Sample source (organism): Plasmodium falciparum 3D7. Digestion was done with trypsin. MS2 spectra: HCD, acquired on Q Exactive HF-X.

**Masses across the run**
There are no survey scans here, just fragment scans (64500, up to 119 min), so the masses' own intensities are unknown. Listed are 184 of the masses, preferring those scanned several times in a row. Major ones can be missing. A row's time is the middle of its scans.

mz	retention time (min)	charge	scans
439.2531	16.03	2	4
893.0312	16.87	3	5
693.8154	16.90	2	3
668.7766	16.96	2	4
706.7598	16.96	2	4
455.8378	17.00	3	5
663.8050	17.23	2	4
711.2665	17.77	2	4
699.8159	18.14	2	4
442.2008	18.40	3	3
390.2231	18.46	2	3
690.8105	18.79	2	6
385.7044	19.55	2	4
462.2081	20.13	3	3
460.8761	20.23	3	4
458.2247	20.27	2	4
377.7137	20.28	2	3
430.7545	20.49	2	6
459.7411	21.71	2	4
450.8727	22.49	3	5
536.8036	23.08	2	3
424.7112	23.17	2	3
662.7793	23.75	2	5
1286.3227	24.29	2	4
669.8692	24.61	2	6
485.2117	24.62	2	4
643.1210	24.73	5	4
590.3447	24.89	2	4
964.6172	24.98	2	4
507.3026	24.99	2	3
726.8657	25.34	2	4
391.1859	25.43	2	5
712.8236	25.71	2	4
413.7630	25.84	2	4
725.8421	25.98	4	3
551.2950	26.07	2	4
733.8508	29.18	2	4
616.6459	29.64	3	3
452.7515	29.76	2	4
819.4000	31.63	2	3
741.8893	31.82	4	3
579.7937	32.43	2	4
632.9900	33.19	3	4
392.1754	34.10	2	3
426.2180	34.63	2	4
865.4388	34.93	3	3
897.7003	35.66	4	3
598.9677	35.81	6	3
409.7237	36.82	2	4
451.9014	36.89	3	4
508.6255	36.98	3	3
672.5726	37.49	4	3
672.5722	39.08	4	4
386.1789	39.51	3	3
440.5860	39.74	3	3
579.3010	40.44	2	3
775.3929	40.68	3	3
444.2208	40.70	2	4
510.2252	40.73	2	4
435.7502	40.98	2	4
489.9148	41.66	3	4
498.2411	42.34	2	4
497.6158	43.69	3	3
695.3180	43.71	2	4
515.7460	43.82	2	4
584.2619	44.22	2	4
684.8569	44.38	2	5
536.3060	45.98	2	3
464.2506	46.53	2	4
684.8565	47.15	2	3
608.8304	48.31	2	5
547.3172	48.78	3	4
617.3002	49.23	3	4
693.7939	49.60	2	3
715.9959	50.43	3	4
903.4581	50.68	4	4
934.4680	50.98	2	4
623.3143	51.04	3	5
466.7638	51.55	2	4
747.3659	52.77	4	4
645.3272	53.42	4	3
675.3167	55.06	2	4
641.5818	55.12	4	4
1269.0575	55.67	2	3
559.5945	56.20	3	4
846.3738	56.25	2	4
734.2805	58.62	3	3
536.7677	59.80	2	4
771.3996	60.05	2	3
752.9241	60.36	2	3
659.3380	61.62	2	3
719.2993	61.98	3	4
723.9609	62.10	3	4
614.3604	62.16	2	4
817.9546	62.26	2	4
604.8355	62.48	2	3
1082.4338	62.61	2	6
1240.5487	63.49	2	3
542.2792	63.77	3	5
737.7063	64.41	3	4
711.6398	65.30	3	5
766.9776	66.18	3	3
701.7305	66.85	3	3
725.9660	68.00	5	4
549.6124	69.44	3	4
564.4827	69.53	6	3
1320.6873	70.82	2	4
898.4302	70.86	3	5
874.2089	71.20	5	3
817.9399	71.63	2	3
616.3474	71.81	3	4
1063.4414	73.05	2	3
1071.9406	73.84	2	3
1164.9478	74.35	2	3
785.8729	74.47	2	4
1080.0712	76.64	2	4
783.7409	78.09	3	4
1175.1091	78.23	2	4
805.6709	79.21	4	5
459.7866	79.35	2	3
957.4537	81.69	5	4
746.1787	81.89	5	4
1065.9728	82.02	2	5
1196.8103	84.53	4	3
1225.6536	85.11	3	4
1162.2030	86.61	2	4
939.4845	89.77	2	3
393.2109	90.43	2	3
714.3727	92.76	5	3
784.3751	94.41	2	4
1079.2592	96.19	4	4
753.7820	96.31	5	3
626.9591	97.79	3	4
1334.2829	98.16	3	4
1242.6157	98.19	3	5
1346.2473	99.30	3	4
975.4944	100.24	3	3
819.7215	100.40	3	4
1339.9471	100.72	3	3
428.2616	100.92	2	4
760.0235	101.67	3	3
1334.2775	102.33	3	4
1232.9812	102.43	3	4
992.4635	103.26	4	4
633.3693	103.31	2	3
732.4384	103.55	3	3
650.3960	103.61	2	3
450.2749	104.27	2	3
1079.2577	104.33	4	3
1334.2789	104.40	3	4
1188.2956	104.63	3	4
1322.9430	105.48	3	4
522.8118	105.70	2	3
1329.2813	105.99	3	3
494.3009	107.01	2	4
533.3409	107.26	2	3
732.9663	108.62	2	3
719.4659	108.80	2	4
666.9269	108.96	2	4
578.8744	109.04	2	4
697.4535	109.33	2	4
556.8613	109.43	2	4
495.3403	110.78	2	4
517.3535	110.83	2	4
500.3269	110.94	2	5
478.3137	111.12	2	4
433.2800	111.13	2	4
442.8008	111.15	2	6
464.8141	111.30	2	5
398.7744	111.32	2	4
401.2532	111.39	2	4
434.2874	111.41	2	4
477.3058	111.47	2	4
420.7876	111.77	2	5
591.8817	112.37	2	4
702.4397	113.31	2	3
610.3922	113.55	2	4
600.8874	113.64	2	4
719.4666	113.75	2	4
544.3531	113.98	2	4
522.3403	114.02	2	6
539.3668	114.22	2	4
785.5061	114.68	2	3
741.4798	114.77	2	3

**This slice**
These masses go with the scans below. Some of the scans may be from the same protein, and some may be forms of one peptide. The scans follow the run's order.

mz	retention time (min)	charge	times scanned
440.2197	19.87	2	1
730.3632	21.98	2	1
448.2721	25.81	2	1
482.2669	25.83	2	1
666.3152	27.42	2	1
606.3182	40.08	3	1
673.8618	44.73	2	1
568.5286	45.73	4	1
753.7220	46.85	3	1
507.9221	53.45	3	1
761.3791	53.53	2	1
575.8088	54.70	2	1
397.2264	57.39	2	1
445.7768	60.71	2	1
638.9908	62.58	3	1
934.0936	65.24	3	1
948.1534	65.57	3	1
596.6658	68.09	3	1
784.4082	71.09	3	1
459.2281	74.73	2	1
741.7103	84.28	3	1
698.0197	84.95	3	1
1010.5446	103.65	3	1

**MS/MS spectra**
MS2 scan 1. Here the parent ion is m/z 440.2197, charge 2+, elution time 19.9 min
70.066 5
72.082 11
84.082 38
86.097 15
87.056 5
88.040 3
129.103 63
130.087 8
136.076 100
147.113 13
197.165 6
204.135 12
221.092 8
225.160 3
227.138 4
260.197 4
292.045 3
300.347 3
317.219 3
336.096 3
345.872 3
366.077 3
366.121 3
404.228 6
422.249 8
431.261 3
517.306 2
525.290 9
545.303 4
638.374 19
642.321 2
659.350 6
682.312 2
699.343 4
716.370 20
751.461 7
Top hit: YGNNNLGK [0.99]
Source protein: Nucleolar complex protein 2, putative (PF3D7_1340300, Q8IDT3)
Fragment assignments: imm. Y (136.076), y1-H2O+ (129.103), imm. K-NH3 (84.082), y7+ (716.370), imm. L/I (86.097), y1+ (147.113), y2+ (204.135), b2+ (221.092), y1-NH3+ (130.087), y6+ (659.350), imm. N (87.056), y7-NH3+ (699.343), y5+ (545.303), y3+ (317.219), y4+ (431.261), y6-NH3+ (642.321)

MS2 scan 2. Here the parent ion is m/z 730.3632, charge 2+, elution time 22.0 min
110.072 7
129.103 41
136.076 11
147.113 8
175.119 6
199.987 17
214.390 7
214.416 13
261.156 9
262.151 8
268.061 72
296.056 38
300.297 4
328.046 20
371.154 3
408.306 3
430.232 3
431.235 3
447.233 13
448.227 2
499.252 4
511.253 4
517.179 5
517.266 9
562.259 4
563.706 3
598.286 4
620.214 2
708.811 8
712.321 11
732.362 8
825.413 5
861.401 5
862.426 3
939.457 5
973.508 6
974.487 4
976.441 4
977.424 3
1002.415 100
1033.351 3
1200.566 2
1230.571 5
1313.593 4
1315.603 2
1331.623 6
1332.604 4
Top hit: KTYQNINSSYNK [0.90]
Source protein: DnaJ protein, putative (PF3D7_0823800, Q8IB72)
Fragment assignments: y1-H2O+ (129.103), imm. Y (136.076), y6+ (712.321), y2+ (261.156), y1+ (147.113), y11+ (1331.623), y10+ (1230.571), y8+ (939.457), y7+ (825.413), y5+ (598.286), b11+ (1313.593), y4+ (511.253), b7+ (862.426)

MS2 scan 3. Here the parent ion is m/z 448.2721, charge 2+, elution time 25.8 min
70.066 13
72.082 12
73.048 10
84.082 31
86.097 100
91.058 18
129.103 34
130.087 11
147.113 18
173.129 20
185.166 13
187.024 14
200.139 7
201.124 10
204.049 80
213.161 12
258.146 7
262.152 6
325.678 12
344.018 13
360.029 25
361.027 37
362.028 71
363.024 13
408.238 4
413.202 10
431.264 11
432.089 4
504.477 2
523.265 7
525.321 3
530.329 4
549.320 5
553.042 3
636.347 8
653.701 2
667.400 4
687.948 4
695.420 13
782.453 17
Top hit: LSGLQHIK [0.99]
Source protein: Nucleolar complex protein 2, putative (PF3D7_1340300, Q8IDT3)
Fragment assignments: imm. L/I (86.097), y1-H2O+ (129.103), imm. K-NH3 (84.082), a2+ (173.129), y1+ (147.113), y7+ (782.453), y6+ (695.420), y1-NH3+ (130.087), b2+ (201.124), b6+ (636.347), b3+ (258.146)

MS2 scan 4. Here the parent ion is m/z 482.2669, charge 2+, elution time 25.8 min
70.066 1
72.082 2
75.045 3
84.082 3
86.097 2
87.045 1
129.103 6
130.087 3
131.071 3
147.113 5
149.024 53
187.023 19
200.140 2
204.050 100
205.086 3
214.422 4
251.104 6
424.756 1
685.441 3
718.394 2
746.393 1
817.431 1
Top hit: DYTRPLAK [0.90]
Source protein: Eukaryotic translation initiation factor 4E (PF3D7_0315100, O97266)
Fragment assignments: a2+ (251.104), y1-H2O+ (129.103), y1+ (147.113), y1-NH3+ (130.087), imm. K-NH3 (84.082), y6+ (685.441), imm. L/I (86.097), y2-H2O+ (200.140), a6+ (718.394), b6+ (746.393), imm. P (70.066), y7++ (424.756), b7+ (817.431)

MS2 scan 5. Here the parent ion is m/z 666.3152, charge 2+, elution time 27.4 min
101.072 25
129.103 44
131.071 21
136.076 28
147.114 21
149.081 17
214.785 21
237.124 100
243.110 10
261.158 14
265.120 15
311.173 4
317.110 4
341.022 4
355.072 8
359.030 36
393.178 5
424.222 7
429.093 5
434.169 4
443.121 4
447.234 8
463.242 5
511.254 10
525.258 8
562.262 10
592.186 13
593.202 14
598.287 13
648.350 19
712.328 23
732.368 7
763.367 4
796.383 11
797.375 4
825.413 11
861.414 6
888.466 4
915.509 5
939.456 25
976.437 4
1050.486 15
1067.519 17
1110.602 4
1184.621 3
Compared with scan 2, the neutral mass is about 128.10 Da lighter. The peaks in common include that scan's y1+, y2+, y4+, y5+, y6+, y7+ and y8+.
Top hit: TYQNINSSYNK [0.99]
Source protein: DnaJ protein, putative (PF3D7_0823800, Q8IB72)
Fragment assignments: a2+ (237.124), y1-H2O+ (129.103), imm. Y (136.076), y8+ (939.456), imm. Q (101.072), y6+ (712.328), y1+ (147.114), y9+ (1067.519), b2+ (265.120), y9-NH3+ (1050.486), y2+ (261.158), y5+ (598.287), y7+ (825.413), QN internal (243.110), y4+ (511.254), y9-H2O++ (525.258), y3+ (424.222), b3+ (393.178)

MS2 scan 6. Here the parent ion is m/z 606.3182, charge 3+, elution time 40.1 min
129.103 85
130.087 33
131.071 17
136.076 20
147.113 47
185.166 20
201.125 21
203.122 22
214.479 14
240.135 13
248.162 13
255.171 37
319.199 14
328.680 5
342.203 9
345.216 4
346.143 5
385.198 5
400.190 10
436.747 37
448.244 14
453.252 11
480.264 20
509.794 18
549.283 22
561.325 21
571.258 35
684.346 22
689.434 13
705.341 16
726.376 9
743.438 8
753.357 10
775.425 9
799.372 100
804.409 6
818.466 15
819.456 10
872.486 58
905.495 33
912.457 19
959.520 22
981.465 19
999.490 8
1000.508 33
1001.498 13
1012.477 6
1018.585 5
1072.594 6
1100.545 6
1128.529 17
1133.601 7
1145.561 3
Top hit: NNRDAIDLSEKLEATK [0.99]
Source protein: Eukaryotic translation initiation factor 4E (PF3D7_0315100, O97266)
Fragment assignments: b7+ (799.372), y1-H2O+ (129.103), y1+ (147.113), b5+ (571.258), y1-NH3+ (130.087), y8+ (905.495), b6+ (684.346), LS internal (201.125), y5+ (561.325), b8+ (912.457), y9++ (509.794), b10+ (1128.529), y7+ (818.466), y3+ (319.199), y4+ (448.244), y2+ (248.162), y8++ (453.252), b7++ (400.190), IDL internal (342.203), b9+ (999.490), y10+ (1133.601), a10+ (1100.545), b3+ (385.198), y9+ (1018.585), y6++ (345.216)

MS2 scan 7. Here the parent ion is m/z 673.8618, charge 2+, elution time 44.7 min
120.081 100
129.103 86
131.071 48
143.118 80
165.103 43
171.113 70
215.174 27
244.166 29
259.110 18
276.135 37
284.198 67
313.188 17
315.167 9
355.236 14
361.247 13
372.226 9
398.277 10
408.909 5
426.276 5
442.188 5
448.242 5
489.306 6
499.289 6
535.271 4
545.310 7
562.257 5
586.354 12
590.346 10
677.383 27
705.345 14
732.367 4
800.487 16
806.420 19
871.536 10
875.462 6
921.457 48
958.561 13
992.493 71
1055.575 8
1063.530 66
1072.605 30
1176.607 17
Top hit: GILAADESTQTIK [0.99]
Source protein: Fructose-bisphosphate aldolase (FBPA, Q7KQL9)
Fragment assignments: y1-H2O+ (129.103), a2+ (143.118), y9+ (992.493), b2+ (171.113), b3+ (284.198), y10+ (1063.530), y8+ (921.457), y6+ (677.383), y7+ (806.420), y11+ (1176.607), b4+ (355.236), y3+ (361.247), a5+ (398.277), y5+ (590.346), y4+ (489.306), b5+ (426.276)

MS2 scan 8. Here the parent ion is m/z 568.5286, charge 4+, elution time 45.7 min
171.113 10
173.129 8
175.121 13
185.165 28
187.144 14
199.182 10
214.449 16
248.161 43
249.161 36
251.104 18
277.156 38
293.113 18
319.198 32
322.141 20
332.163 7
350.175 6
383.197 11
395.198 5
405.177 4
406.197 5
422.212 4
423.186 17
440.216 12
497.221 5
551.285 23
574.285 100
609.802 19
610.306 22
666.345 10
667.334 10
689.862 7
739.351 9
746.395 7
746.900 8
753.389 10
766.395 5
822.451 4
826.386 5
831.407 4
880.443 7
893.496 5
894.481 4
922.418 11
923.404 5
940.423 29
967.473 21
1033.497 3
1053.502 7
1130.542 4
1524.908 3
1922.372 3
Top hit: LMDHIESNLAPNNRENFTR [0.90]
Source protein: Exportin-7, putative (PF3D7_0910100, C0H530)
Fragment assignments: y9++ (574.285), b8+ (940.423), b5+ (610.306), y10++ (609.802), y1+ (175.121), y9+++ (383.197), b8-H2O+ (922.418), y11++ (666.345), b6+ (739.351), a3+ (332.163), b9+ (1053.502), b4+ (497.221), b8-NH3+ (923.404), b7+ (826.386), y14++ (831.407), y9-NH3+ (1130.542), y8-NH3+ (1033.497)

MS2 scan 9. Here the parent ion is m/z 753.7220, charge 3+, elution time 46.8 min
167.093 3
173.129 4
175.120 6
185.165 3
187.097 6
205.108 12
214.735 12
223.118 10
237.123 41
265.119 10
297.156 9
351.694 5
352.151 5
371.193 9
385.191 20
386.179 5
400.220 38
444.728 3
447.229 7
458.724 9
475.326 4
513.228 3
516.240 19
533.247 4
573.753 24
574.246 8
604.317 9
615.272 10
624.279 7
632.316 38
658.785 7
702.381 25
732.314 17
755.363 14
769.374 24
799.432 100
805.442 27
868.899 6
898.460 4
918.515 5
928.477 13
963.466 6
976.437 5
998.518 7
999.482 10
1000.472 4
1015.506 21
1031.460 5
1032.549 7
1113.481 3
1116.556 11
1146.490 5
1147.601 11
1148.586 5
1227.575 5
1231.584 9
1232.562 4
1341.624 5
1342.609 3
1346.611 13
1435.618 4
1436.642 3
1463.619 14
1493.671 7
Top hit: TYSIKYNEIDNISNESIKK [0.90]
Source protein: DnaJ protein, putative (PF3D7_0823800, Q8IB72)
Fragment assignments: a2+ (237.123), y7+ (805.442), y10+ (1147.601), b2+ (265.119), b8+ (999.482), b4-H2O+ (447.229), b3+ (352.151), b11+ (1341.624), b10+ (1227.575), y8+ (918.515), y4+ (475.326)
Probable second peptide in the scan: NRDFVHFDDTSEPPTETVR [z=3] - y1+ (175.120), b3+ (386.179), b4+ (533.247), b5+ (632.316), y6+ (702.381), b6+ (769.374), y7+ (799.432), y8+ (928.477), y9+ (1015.506), y10+ (1116.556), b9+ (1146.490), y11+ (1231.584), y12+ (1346.611), b12+ (1463.619), y13+ (1493.671)

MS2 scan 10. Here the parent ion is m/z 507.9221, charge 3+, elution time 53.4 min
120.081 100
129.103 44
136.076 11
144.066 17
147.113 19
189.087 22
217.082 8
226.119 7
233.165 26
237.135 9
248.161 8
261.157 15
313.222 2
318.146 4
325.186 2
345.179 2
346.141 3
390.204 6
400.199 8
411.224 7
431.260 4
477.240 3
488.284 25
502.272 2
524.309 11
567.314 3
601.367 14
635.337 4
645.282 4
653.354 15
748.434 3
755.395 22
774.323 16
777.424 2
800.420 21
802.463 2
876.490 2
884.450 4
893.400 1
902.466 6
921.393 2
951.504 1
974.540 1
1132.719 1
Top hit: VHYMNEFLGGINK [0.99]
Source protein: Exportin-7, putative (PF3D7_0910100, C0H530)
Fragment assignments: imm. F (120.081), y1-H2O+ (129.103), y5+ (488.284), y1+ (147.113), b6+ (774.323), y2+ (261.157), y6+ (601.367), imm. Y (136.076), b2+ (237.135), b3+ (400.199), EFL internal (390.204), b5+ (645.282), y4+ (431.260), y7+ (748.434), b7+ (921.393), a7+ (893.400)

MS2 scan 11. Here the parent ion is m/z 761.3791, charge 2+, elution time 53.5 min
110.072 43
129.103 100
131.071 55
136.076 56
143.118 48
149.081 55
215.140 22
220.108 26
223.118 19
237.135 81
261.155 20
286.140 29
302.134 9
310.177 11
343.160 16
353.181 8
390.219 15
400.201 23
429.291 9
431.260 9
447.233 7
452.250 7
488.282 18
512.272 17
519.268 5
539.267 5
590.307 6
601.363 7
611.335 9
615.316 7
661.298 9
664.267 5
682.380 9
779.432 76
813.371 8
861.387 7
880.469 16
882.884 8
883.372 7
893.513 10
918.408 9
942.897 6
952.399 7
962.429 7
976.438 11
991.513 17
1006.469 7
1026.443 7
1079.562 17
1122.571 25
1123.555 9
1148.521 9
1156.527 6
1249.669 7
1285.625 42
The same neutral mass as scan 10, in a different charge state and at about the same time. Recurring here: scan 10's b2+, b3+, y2+, y4+, y5+ and y6+.
Top hit: VHYMNEFLGGINK [0.99]
Source protein: Exportin-7, putative (PF3D7_0910100, C0H530)
Fragment assignments: y1-H2O+ (129.103), b2+ (237.135), imm. Y (136.076), imm. H (110.072), y11+ (1285.625), y10+ (1122.571), b3+ (400.201), y2+ (261.155), y5+ (488.282), y9+ (991.513), y4+ (431.260), b10+ (1148.521), y6+ (601.363)

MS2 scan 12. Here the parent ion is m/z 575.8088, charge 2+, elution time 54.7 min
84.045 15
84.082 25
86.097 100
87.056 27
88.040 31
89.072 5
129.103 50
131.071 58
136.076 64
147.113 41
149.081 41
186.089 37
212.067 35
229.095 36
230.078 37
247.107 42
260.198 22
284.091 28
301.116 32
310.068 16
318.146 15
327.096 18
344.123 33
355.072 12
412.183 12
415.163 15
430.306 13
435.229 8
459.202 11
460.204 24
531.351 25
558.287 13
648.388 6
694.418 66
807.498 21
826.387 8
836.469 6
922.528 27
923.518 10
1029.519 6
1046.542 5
Top hit: NNDIYTGILK [0.99]
Source protein: Nucleolar complex protein 2, putative (PF3D7_1340300, Q8IDT3)
Fragment assignments: imm. L/I (86.097), y6+ (694.418), imm. Y (136.076), y1-H2O+ (129.103), y1+ (147.113), ND internal (230.078), b2+ (229.095), b2-NH3+ (212.067), b3+ (344.123), imm. D (88.040), a1+ (87.056), y8+ (922.528), imm. K-NH3 (84.082), y5+ (531.351), y2+ (260.198), y7+ (807.498), b3-NH3+ (327.096), y4+ (430.306), IYTG internal (435.229)

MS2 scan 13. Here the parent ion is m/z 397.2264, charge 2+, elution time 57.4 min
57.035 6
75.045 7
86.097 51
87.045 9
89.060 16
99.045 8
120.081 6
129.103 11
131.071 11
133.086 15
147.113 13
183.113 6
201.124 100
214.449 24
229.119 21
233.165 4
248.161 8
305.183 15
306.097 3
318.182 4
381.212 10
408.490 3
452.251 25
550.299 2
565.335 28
Top hit: DLLFGTK [0.85]
Source protein: Fructose-bisphosphate aldolase (FBPA, Q7KQL9)
Fragment assignments: a2+ (201.124), imm. L/I (86.097), y5+ (565.335), y4+ (452.251), b2+ (229.119), y3+ (305.183), y1+ (147.113), y1-H2O+ (129.103), y2+ (248.161), imm. F (120.081), LFG internal (318.182)

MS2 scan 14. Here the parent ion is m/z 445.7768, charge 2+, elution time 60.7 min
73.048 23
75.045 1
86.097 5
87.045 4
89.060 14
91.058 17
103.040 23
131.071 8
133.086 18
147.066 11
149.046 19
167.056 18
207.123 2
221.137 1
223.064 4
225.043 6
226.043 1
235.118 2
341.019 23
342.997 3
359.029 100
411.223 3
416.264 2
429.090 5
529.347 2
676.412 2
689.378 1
Top hit: LTFIGALR [0.90]
Source protein: Exportin-7, putative (PF3D7_0910100, C0H530)
Fragment assignments: imm. L/I (86.097), y4+ (416.264), y6+ (676.412), y5+ (529.347)

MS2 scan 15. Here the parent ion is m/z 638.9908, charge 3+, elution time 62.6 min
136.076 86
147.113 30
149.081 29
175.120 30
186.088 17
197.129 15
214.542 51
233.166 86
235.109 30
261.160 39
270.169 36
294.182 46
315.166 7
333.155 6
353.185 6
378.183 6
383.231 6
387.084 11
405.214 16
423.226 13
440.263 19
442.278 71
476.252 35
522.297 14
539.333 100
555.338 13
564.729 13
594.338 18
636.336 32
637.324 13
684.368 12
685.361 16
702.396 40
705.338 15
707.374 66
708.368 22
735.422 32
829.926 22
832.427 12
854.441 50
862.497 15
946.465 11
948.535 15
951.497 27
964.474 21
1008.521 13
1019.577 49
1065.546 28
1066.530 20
Top hit: FDSTKGTIGGPFANVEFK [0.98]
Source protein: Acyl-CoA synthetase (PF3D7_1238800, Q8I535)
Fragment assignments: y6+ (707.374), y7+ (854.441), y2+ (294.182), y8++ (476.252), y5+ (636.336), y1+ (147.113), a2+ (235.109), y10+ (1065.546), y8+ (951.497), b10+ (964.474), y3-H2O+ (405.214), y4+ (522.297), y9+ (1008.521), y3+ (423.226), b8-H2O+ (832.427), b10-H2O+ (946.465), FAN internal (333.155)

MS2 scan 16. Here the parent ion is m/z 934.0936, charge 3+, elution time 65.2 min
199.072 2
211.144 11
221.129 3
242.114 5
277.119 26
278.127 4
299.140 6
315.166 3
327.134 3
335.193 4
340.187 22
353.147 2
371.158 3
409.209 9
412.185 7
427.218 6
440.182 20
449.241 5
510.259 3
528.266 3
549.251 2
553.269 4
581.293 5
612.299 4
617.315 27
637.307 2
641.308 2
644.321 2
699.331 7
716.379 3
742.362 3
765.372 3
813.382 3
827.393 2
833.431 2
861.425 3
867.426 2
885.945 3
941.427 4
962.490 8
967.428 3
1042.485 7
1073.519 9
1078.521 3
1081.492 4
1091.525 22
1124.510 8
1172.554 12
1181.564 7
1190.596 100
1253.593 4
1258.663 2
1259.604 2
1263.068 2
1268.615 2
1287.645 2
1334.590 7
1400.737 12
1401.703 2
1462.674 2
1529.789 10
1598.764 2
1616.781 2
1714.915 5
Top hit: (ac)-AYYLSNLNNNEKYETNQSYNSTK [0.99]
Source protein: Ras-related protein Rab-5C (PF3D7_0106800, Q8I274)
Fragment assignments: b2+ (277.119), b3+ (440.182), y20-NH3++ (1172.554), y19++ (1124.510), y6+ (699.331), y11+ (1334.590), a3+ (412.185), y9+ (1042.485), y4+ (449.241), y8+ (941.427), y3+ (335.193), b4+ (553.269), y21-H2O++ (1253.593), y5+ (612.299), y16++ (967.428), LSN internal (315.166), y7+ (827.393), b7+ (867.426), y12+ (1462.674)

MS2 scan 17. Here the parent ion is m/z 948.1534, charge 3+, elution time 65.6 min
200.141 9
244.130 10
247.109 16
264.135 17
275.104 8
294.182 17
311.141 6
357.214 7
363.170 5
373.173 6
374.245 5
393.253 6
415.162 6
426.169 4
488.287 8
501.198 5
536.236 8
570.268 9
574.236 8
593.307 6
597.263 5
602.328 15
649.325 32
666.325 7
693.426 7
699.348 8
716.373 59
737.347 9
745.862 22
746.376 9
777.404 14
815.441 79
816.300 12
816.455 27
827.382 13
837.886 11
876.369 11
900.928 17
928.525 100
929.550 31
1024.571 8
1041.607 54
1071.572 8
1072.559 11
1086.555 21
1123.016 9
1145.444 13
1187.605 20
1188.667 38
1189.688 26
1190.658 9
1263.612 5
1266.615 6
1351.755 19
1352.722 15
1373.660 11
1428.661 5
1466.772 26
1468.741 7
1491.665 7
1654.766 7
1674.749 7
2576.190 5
Top hit: KDEYLKENQNIDYFILVNNNQVK selected as M+1 [0.99]
Source protein: DnaJ protein, putative (PF3D7_0823800, Q8IB72)
Fragment assignments: y8+ (928.525), y7+ (815.441), y6+ (716.373), y9+ (1041.607), y10+ (1188.667), b5+ (649.325), y12+ (1466.772), b12++ (745.862), y11+ (1351.755), b14++ (900.928), y5+ (602.328), b2+ (244.130), b12-NH3++ (737.347), y4+ (488.287), b4+ (536.236), y9-NH3+ (1024.571), y6-NH3+ (699.348), y3-NH3+ (357.214), b3+ (373.173), YF internal (311.141), y3+ (374.245), DYF internal (426.169)

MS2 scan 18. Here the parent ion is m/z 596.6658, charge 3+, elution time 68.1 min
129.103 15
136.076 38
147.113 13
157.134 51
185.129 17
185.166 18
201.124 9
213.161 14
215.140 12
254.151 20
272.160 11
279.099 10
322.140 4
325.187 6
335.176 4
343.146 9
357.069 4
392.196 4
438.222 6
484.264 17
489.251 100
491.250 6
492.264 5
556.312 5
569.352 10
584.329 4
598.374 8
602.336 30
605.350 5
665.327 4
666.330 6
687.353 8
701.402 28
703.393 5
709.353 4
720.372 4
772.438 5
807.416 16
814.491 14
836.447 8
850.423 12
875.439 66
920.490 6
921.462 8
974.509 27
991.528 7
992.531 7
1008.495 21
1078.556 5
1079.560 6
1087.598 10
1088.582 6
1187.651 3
Top hit: VRNNIYDVLVIPGGMK [0.99]
Source protein: Protein DJ-1 (PF3D7_0627500, C6KTB1)
Fragment assignments: y5+ (489.251), b7+ (875.439), imm. Y (136.076), y6+ (602.336), y7+ (701.402), b8+ (974.509), VL-CO internal (185.166), b4+ (484.264), y1-H2O+ (129.103), y8+ (814.491), VL internal (213.161), y1+ (147.113), YD internal (279.099), b9+ (1087.598), PGGM internal (343.146), y15-NH3++ (836.447), IYDV internal (491.250), b7++ (438.222), IPGG internal (325.187), y4+ (392.196), y3+ (335.176)

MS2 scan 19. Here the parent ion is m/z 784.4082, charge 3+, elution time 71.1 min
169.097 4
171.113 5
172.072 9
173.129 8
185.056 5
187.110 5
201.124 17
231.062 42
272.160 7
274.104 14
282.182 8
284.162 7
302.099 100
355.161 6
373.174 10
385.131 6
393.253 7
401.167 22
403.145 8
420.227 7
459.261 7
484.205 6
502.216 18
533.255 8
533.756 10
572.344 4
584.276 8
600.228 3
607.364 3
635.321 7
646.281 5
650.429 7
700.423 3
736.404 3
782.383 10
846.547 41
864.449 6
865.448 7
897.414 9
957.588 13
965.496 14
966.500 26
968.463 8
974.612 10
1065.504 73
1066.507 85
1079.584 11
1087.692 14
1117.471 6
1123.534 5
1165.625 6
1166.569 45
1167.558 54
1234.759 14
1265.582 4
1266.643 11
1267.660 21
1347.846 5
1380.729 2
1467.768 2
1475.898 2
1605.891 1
Top hit: NGSEETEEQLFIQPVYVLKK [0.90]
Source protein: DnaJ protein, putative (PF3D7_0823800, Q8IB72)
Fragment assignments: y7+ (846.547), y9+ (1087.692), y10+ (1234.759), y8-NH3+ (957.588), y8+ (974.612), b2+ (172.072), y5+ (650.429), b10+ (1117.471), y11+ (1347.846), b6-H2O+ (600.228), y12+ (1475.898)

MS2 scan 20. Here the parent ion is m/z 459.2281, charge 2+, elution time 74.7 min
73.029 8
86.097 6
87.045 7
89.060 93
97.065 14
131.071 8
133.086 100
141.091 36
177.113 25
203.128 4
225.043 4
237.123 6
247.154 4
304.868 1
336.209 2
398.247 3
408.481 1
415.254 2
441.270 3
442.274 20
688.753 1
Top hit: none found

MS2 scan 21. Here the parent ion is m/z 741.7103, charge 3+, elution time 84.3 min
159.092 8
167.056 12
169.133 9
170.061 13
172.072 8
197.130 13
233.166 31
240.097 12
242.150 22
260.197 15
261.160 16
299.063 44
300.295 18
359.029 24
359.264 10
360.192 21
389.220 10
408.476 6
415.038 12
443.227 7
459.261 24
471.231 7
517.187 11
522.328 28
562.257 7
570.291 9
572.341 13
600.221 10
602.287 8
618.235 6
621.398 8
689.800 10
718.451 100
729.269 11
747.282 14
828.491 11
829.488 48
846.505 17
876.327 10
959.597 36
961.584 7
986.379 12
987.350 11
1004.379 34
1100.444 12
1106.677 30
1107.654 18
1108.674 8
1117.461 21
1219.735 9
Compared with scan 19, this peptide measures about 128.09 Da lighter. Recurring here: that scan's b2+ and b10+. Shifted by that mass: that scan's y5+ to 522.328 (y4+ here), y7+ to 718.451 (y6+ here), y8+ to 846.505 (y7+ here), y9+ to 959.597 (y8+ here), y10+ to 1106.677 (y9+ here).
Top hit: NGSEETEEQLFIQPVYVLK [0.99]
Source protein: DnaJ protein, putative (PF3D7_0823800, Q8IB72)
Fragment assignments: y6+ (718.451), y7-NH3+ (829.488), y8+ (959.597), b9+ (1004.379), LF-CO internal (233.166), y9+ (1106.677), y4+ (522.328), PVYV internal (459.261), QL internal (242.150), b10+ (1117.461), PVY internal (360.192), y7+ (846.505), LF internal (261.160), y2+ (260.197), b7+ (747.282), PVYVL internal (572.341), PV internal (197.130), b9-H2O+ (986.379), b10-NH3+ (1100.444), b7-H2O+ (729.269), b5+ (517.187), b9-NH3+ (987.350), b8+ (876.327), QLF internal (389.220), b6-H2O+ (600.221), y3+ (359.264), PV-CO internal (169.133), y10+ (1219.735), b2+ (172.072), y5+ (621.398), b6+ (618.235)

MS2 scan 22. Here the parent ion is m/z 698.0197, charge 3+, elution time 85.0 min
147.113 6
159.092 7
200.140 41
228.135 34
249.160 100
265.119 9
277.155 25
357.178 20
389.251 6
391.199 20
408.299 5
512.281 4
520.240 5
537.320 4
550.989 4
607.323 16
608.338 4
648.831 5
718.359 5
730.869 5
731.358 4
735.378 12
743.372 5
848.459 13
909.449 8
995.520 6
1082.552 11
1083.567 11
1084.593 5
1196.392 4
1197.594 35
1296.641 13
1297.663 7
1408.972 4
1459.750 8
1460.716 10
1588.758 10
Top hit: YINIEYVDSFLQSMNKK [0.99]
Source protein: Nucleolar complex protein 2, putative (PF3D7_1340300, Q8IDT3)
Fragment assignments: a2+ (249.160), IN-CO internal (200.140), y10+ (1197.594), IN internal (228.135), b2+ (277.155), b3+ (391.199), NIE internal (357.178), y5+ (607.323), y11+ (1296.641), y7+ (848.459), y6+ (735.378), y9+ (1082.552), y13+ (1588.758), y12+ (1459.750), y3+ (389.251), y8+ (995.520), y1+ (147.113), y11++ (648.831), y6-NH3+ (718.359), NIEY internal (520.240)

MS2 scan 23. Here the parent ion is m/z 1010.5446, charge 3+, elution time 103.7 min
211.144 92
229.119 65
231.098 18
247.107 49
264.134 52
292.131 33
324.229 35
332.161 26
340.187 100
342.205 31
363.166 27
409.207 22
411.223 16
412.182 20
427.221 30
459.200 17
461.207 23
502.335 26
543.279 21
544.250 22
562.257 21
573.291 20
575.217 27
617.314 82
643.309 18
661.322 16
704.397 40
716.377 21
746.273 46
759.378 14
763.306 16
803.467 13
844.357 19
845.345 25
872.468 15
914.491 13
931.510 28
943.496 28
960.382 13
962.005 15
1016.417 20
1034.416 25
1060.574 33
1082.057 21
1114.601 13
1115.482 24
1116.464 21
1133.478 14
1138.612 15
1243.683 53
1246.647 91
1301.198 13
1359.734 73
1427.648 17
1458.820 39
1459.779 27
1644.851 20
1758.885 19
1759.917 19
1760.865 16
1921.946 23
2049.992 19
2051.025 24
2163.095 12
Top hit: IDLSNPLLLQYNWVIWEQVSDNKIK selected as M+1 [0.99]
Source protein: Eukaryotic translation initiation factor 4E (PF3D7_0315100, O97266)
Fragment assignments: y10+ (1246.647), y11+ (1359.734), b2+ (229.119), y20++ (1243.683), y6+ (704.397), y12+ (1458.820), PLL internal (324.229), y9+ (1060.574), b3+ (342.205), y8+ (931.510), y4+ (502.335), y17++ (1082.057), b5+ (543.279), y13+ (1644.851), b4-H2O+ (411.223), y18++ (1138.612), y8-NH3+ (914.491), y7+ (803.467), y17+ (2163.095)

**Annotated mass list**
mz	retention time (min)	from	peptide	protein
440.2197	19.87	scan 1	YGNNNLGK	Nucleolar complex protein 2, putative (Q8IDT3)
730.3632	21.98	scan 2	KTYQNINSSYNK	DnaJ protein, putative (Q8IB72)
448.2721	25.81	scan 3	LSGLQHIK	Nucleolar complex protein 2, putative (Q8IDT3)
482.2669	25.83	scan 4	DYTRPLAK	Eukaryotic translation initiation factor 4E (O97266)
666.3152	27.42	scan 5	TYQNINSSYNK	DnaJ protein, putative (Q8IB72)
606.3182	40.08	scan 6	NNRDAIDLSEKLEATK	Eukaryotic translation initiation factor 4E (O97266)
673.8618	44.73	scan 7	GILAADESTQTIK	FBPA
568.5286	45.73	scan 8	LMDHIESNLAPNNRENFTR	Exportin-7, putative (C0H530)
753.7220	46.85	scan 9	TYSIKYNEIDNISNESIKK	DnaJ protein, putative (Q8IB72)
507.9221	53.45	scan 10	VHYMNEFLGGINK	Exportin-7, putative (C0H530)
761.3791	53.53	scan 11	VHYMNEFLGGINK	Exportin-7, putative (C0H530)
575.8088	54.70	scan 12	NNDIYTGILK	Nucleolar complex protein 2, putative (Q8IDT3)
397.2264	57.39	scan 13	DLLFGTK	FBPA
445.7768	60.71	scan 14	LTFIGALR	Exportin-7, putative (C0H530)
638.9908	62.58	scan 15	FDSTKGTIGGPFANVEFK	Acyl-CoA synthetase (Q8I535)
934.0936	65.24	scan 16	(ac)-AYYLSNLNNNEKYETNQSYNSTK	Ras-related protein Rab-5C (Q8I274)
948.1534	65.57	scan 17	KDEYLKENQNIDYFILVNNNQVK selected as M+1	DnaJ protein, putative (Q8IB72)
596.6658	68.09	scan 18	VRNNIYDVLVIPGGMK	Protein DJ-1 (C6KTB1)
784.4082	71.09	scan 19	NGSEETEEQLFIQPVYVLKK	DnaJ protein, putative (Q8IB72)
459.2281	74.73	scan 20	not assigned	-
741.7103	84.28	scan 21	NGSEETEEQLFIQPVYVLK	DnaJ protein, putative (Q8IB72)
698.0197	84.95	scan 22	YINIEYVDSFLQSMNKK	Nucleolar complex protein 2, putative (Q8IDT3)
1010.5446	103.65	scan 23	IDLSNPLLLQYNWVIWEQVSDNKIK selected as M+1	Eukaryotic translation initiation factor 4E (O97266)

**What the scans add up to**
- Scans 1, 3, 12 and 22: 4 peptides of Nucleolar complex protein 2, putative (PF3D7_1340300, Q8IDT3). These scans cover residues 164-180, 357-364, 413-422 and 852-859 of its 955 residues.
- Scans 2, 5, 9, 17, 19 and 21: 6 peptides of DnaJ protein, putative (PF3D7_0823800, Q8IB72). These scans cover residues 355-373, 386-408, 471-482 and 487-506 of its 655 residues.
- Scans 4, 6 and 23: 3 peptides of Eukaryotic translation initiation factor 4E (PF3D7_0315100, O97266). These scans cover residues 9-49 and 56-63 of its 227 residues.
- Scans 7 and 13: 2 peptides of Fructose-bisphosphate aldolase (FBPA, Q7KQL9). These scans cover residues 35-47 and 67-73 of its 369 residues.
- Scans 8, 10, 11 and 14: 3 peptides of Exportin-7, putative (PF3D7_0910100, C0H530). These scans cover residues 306-318, 845-852 and 1166-1184 of its 1198 residues.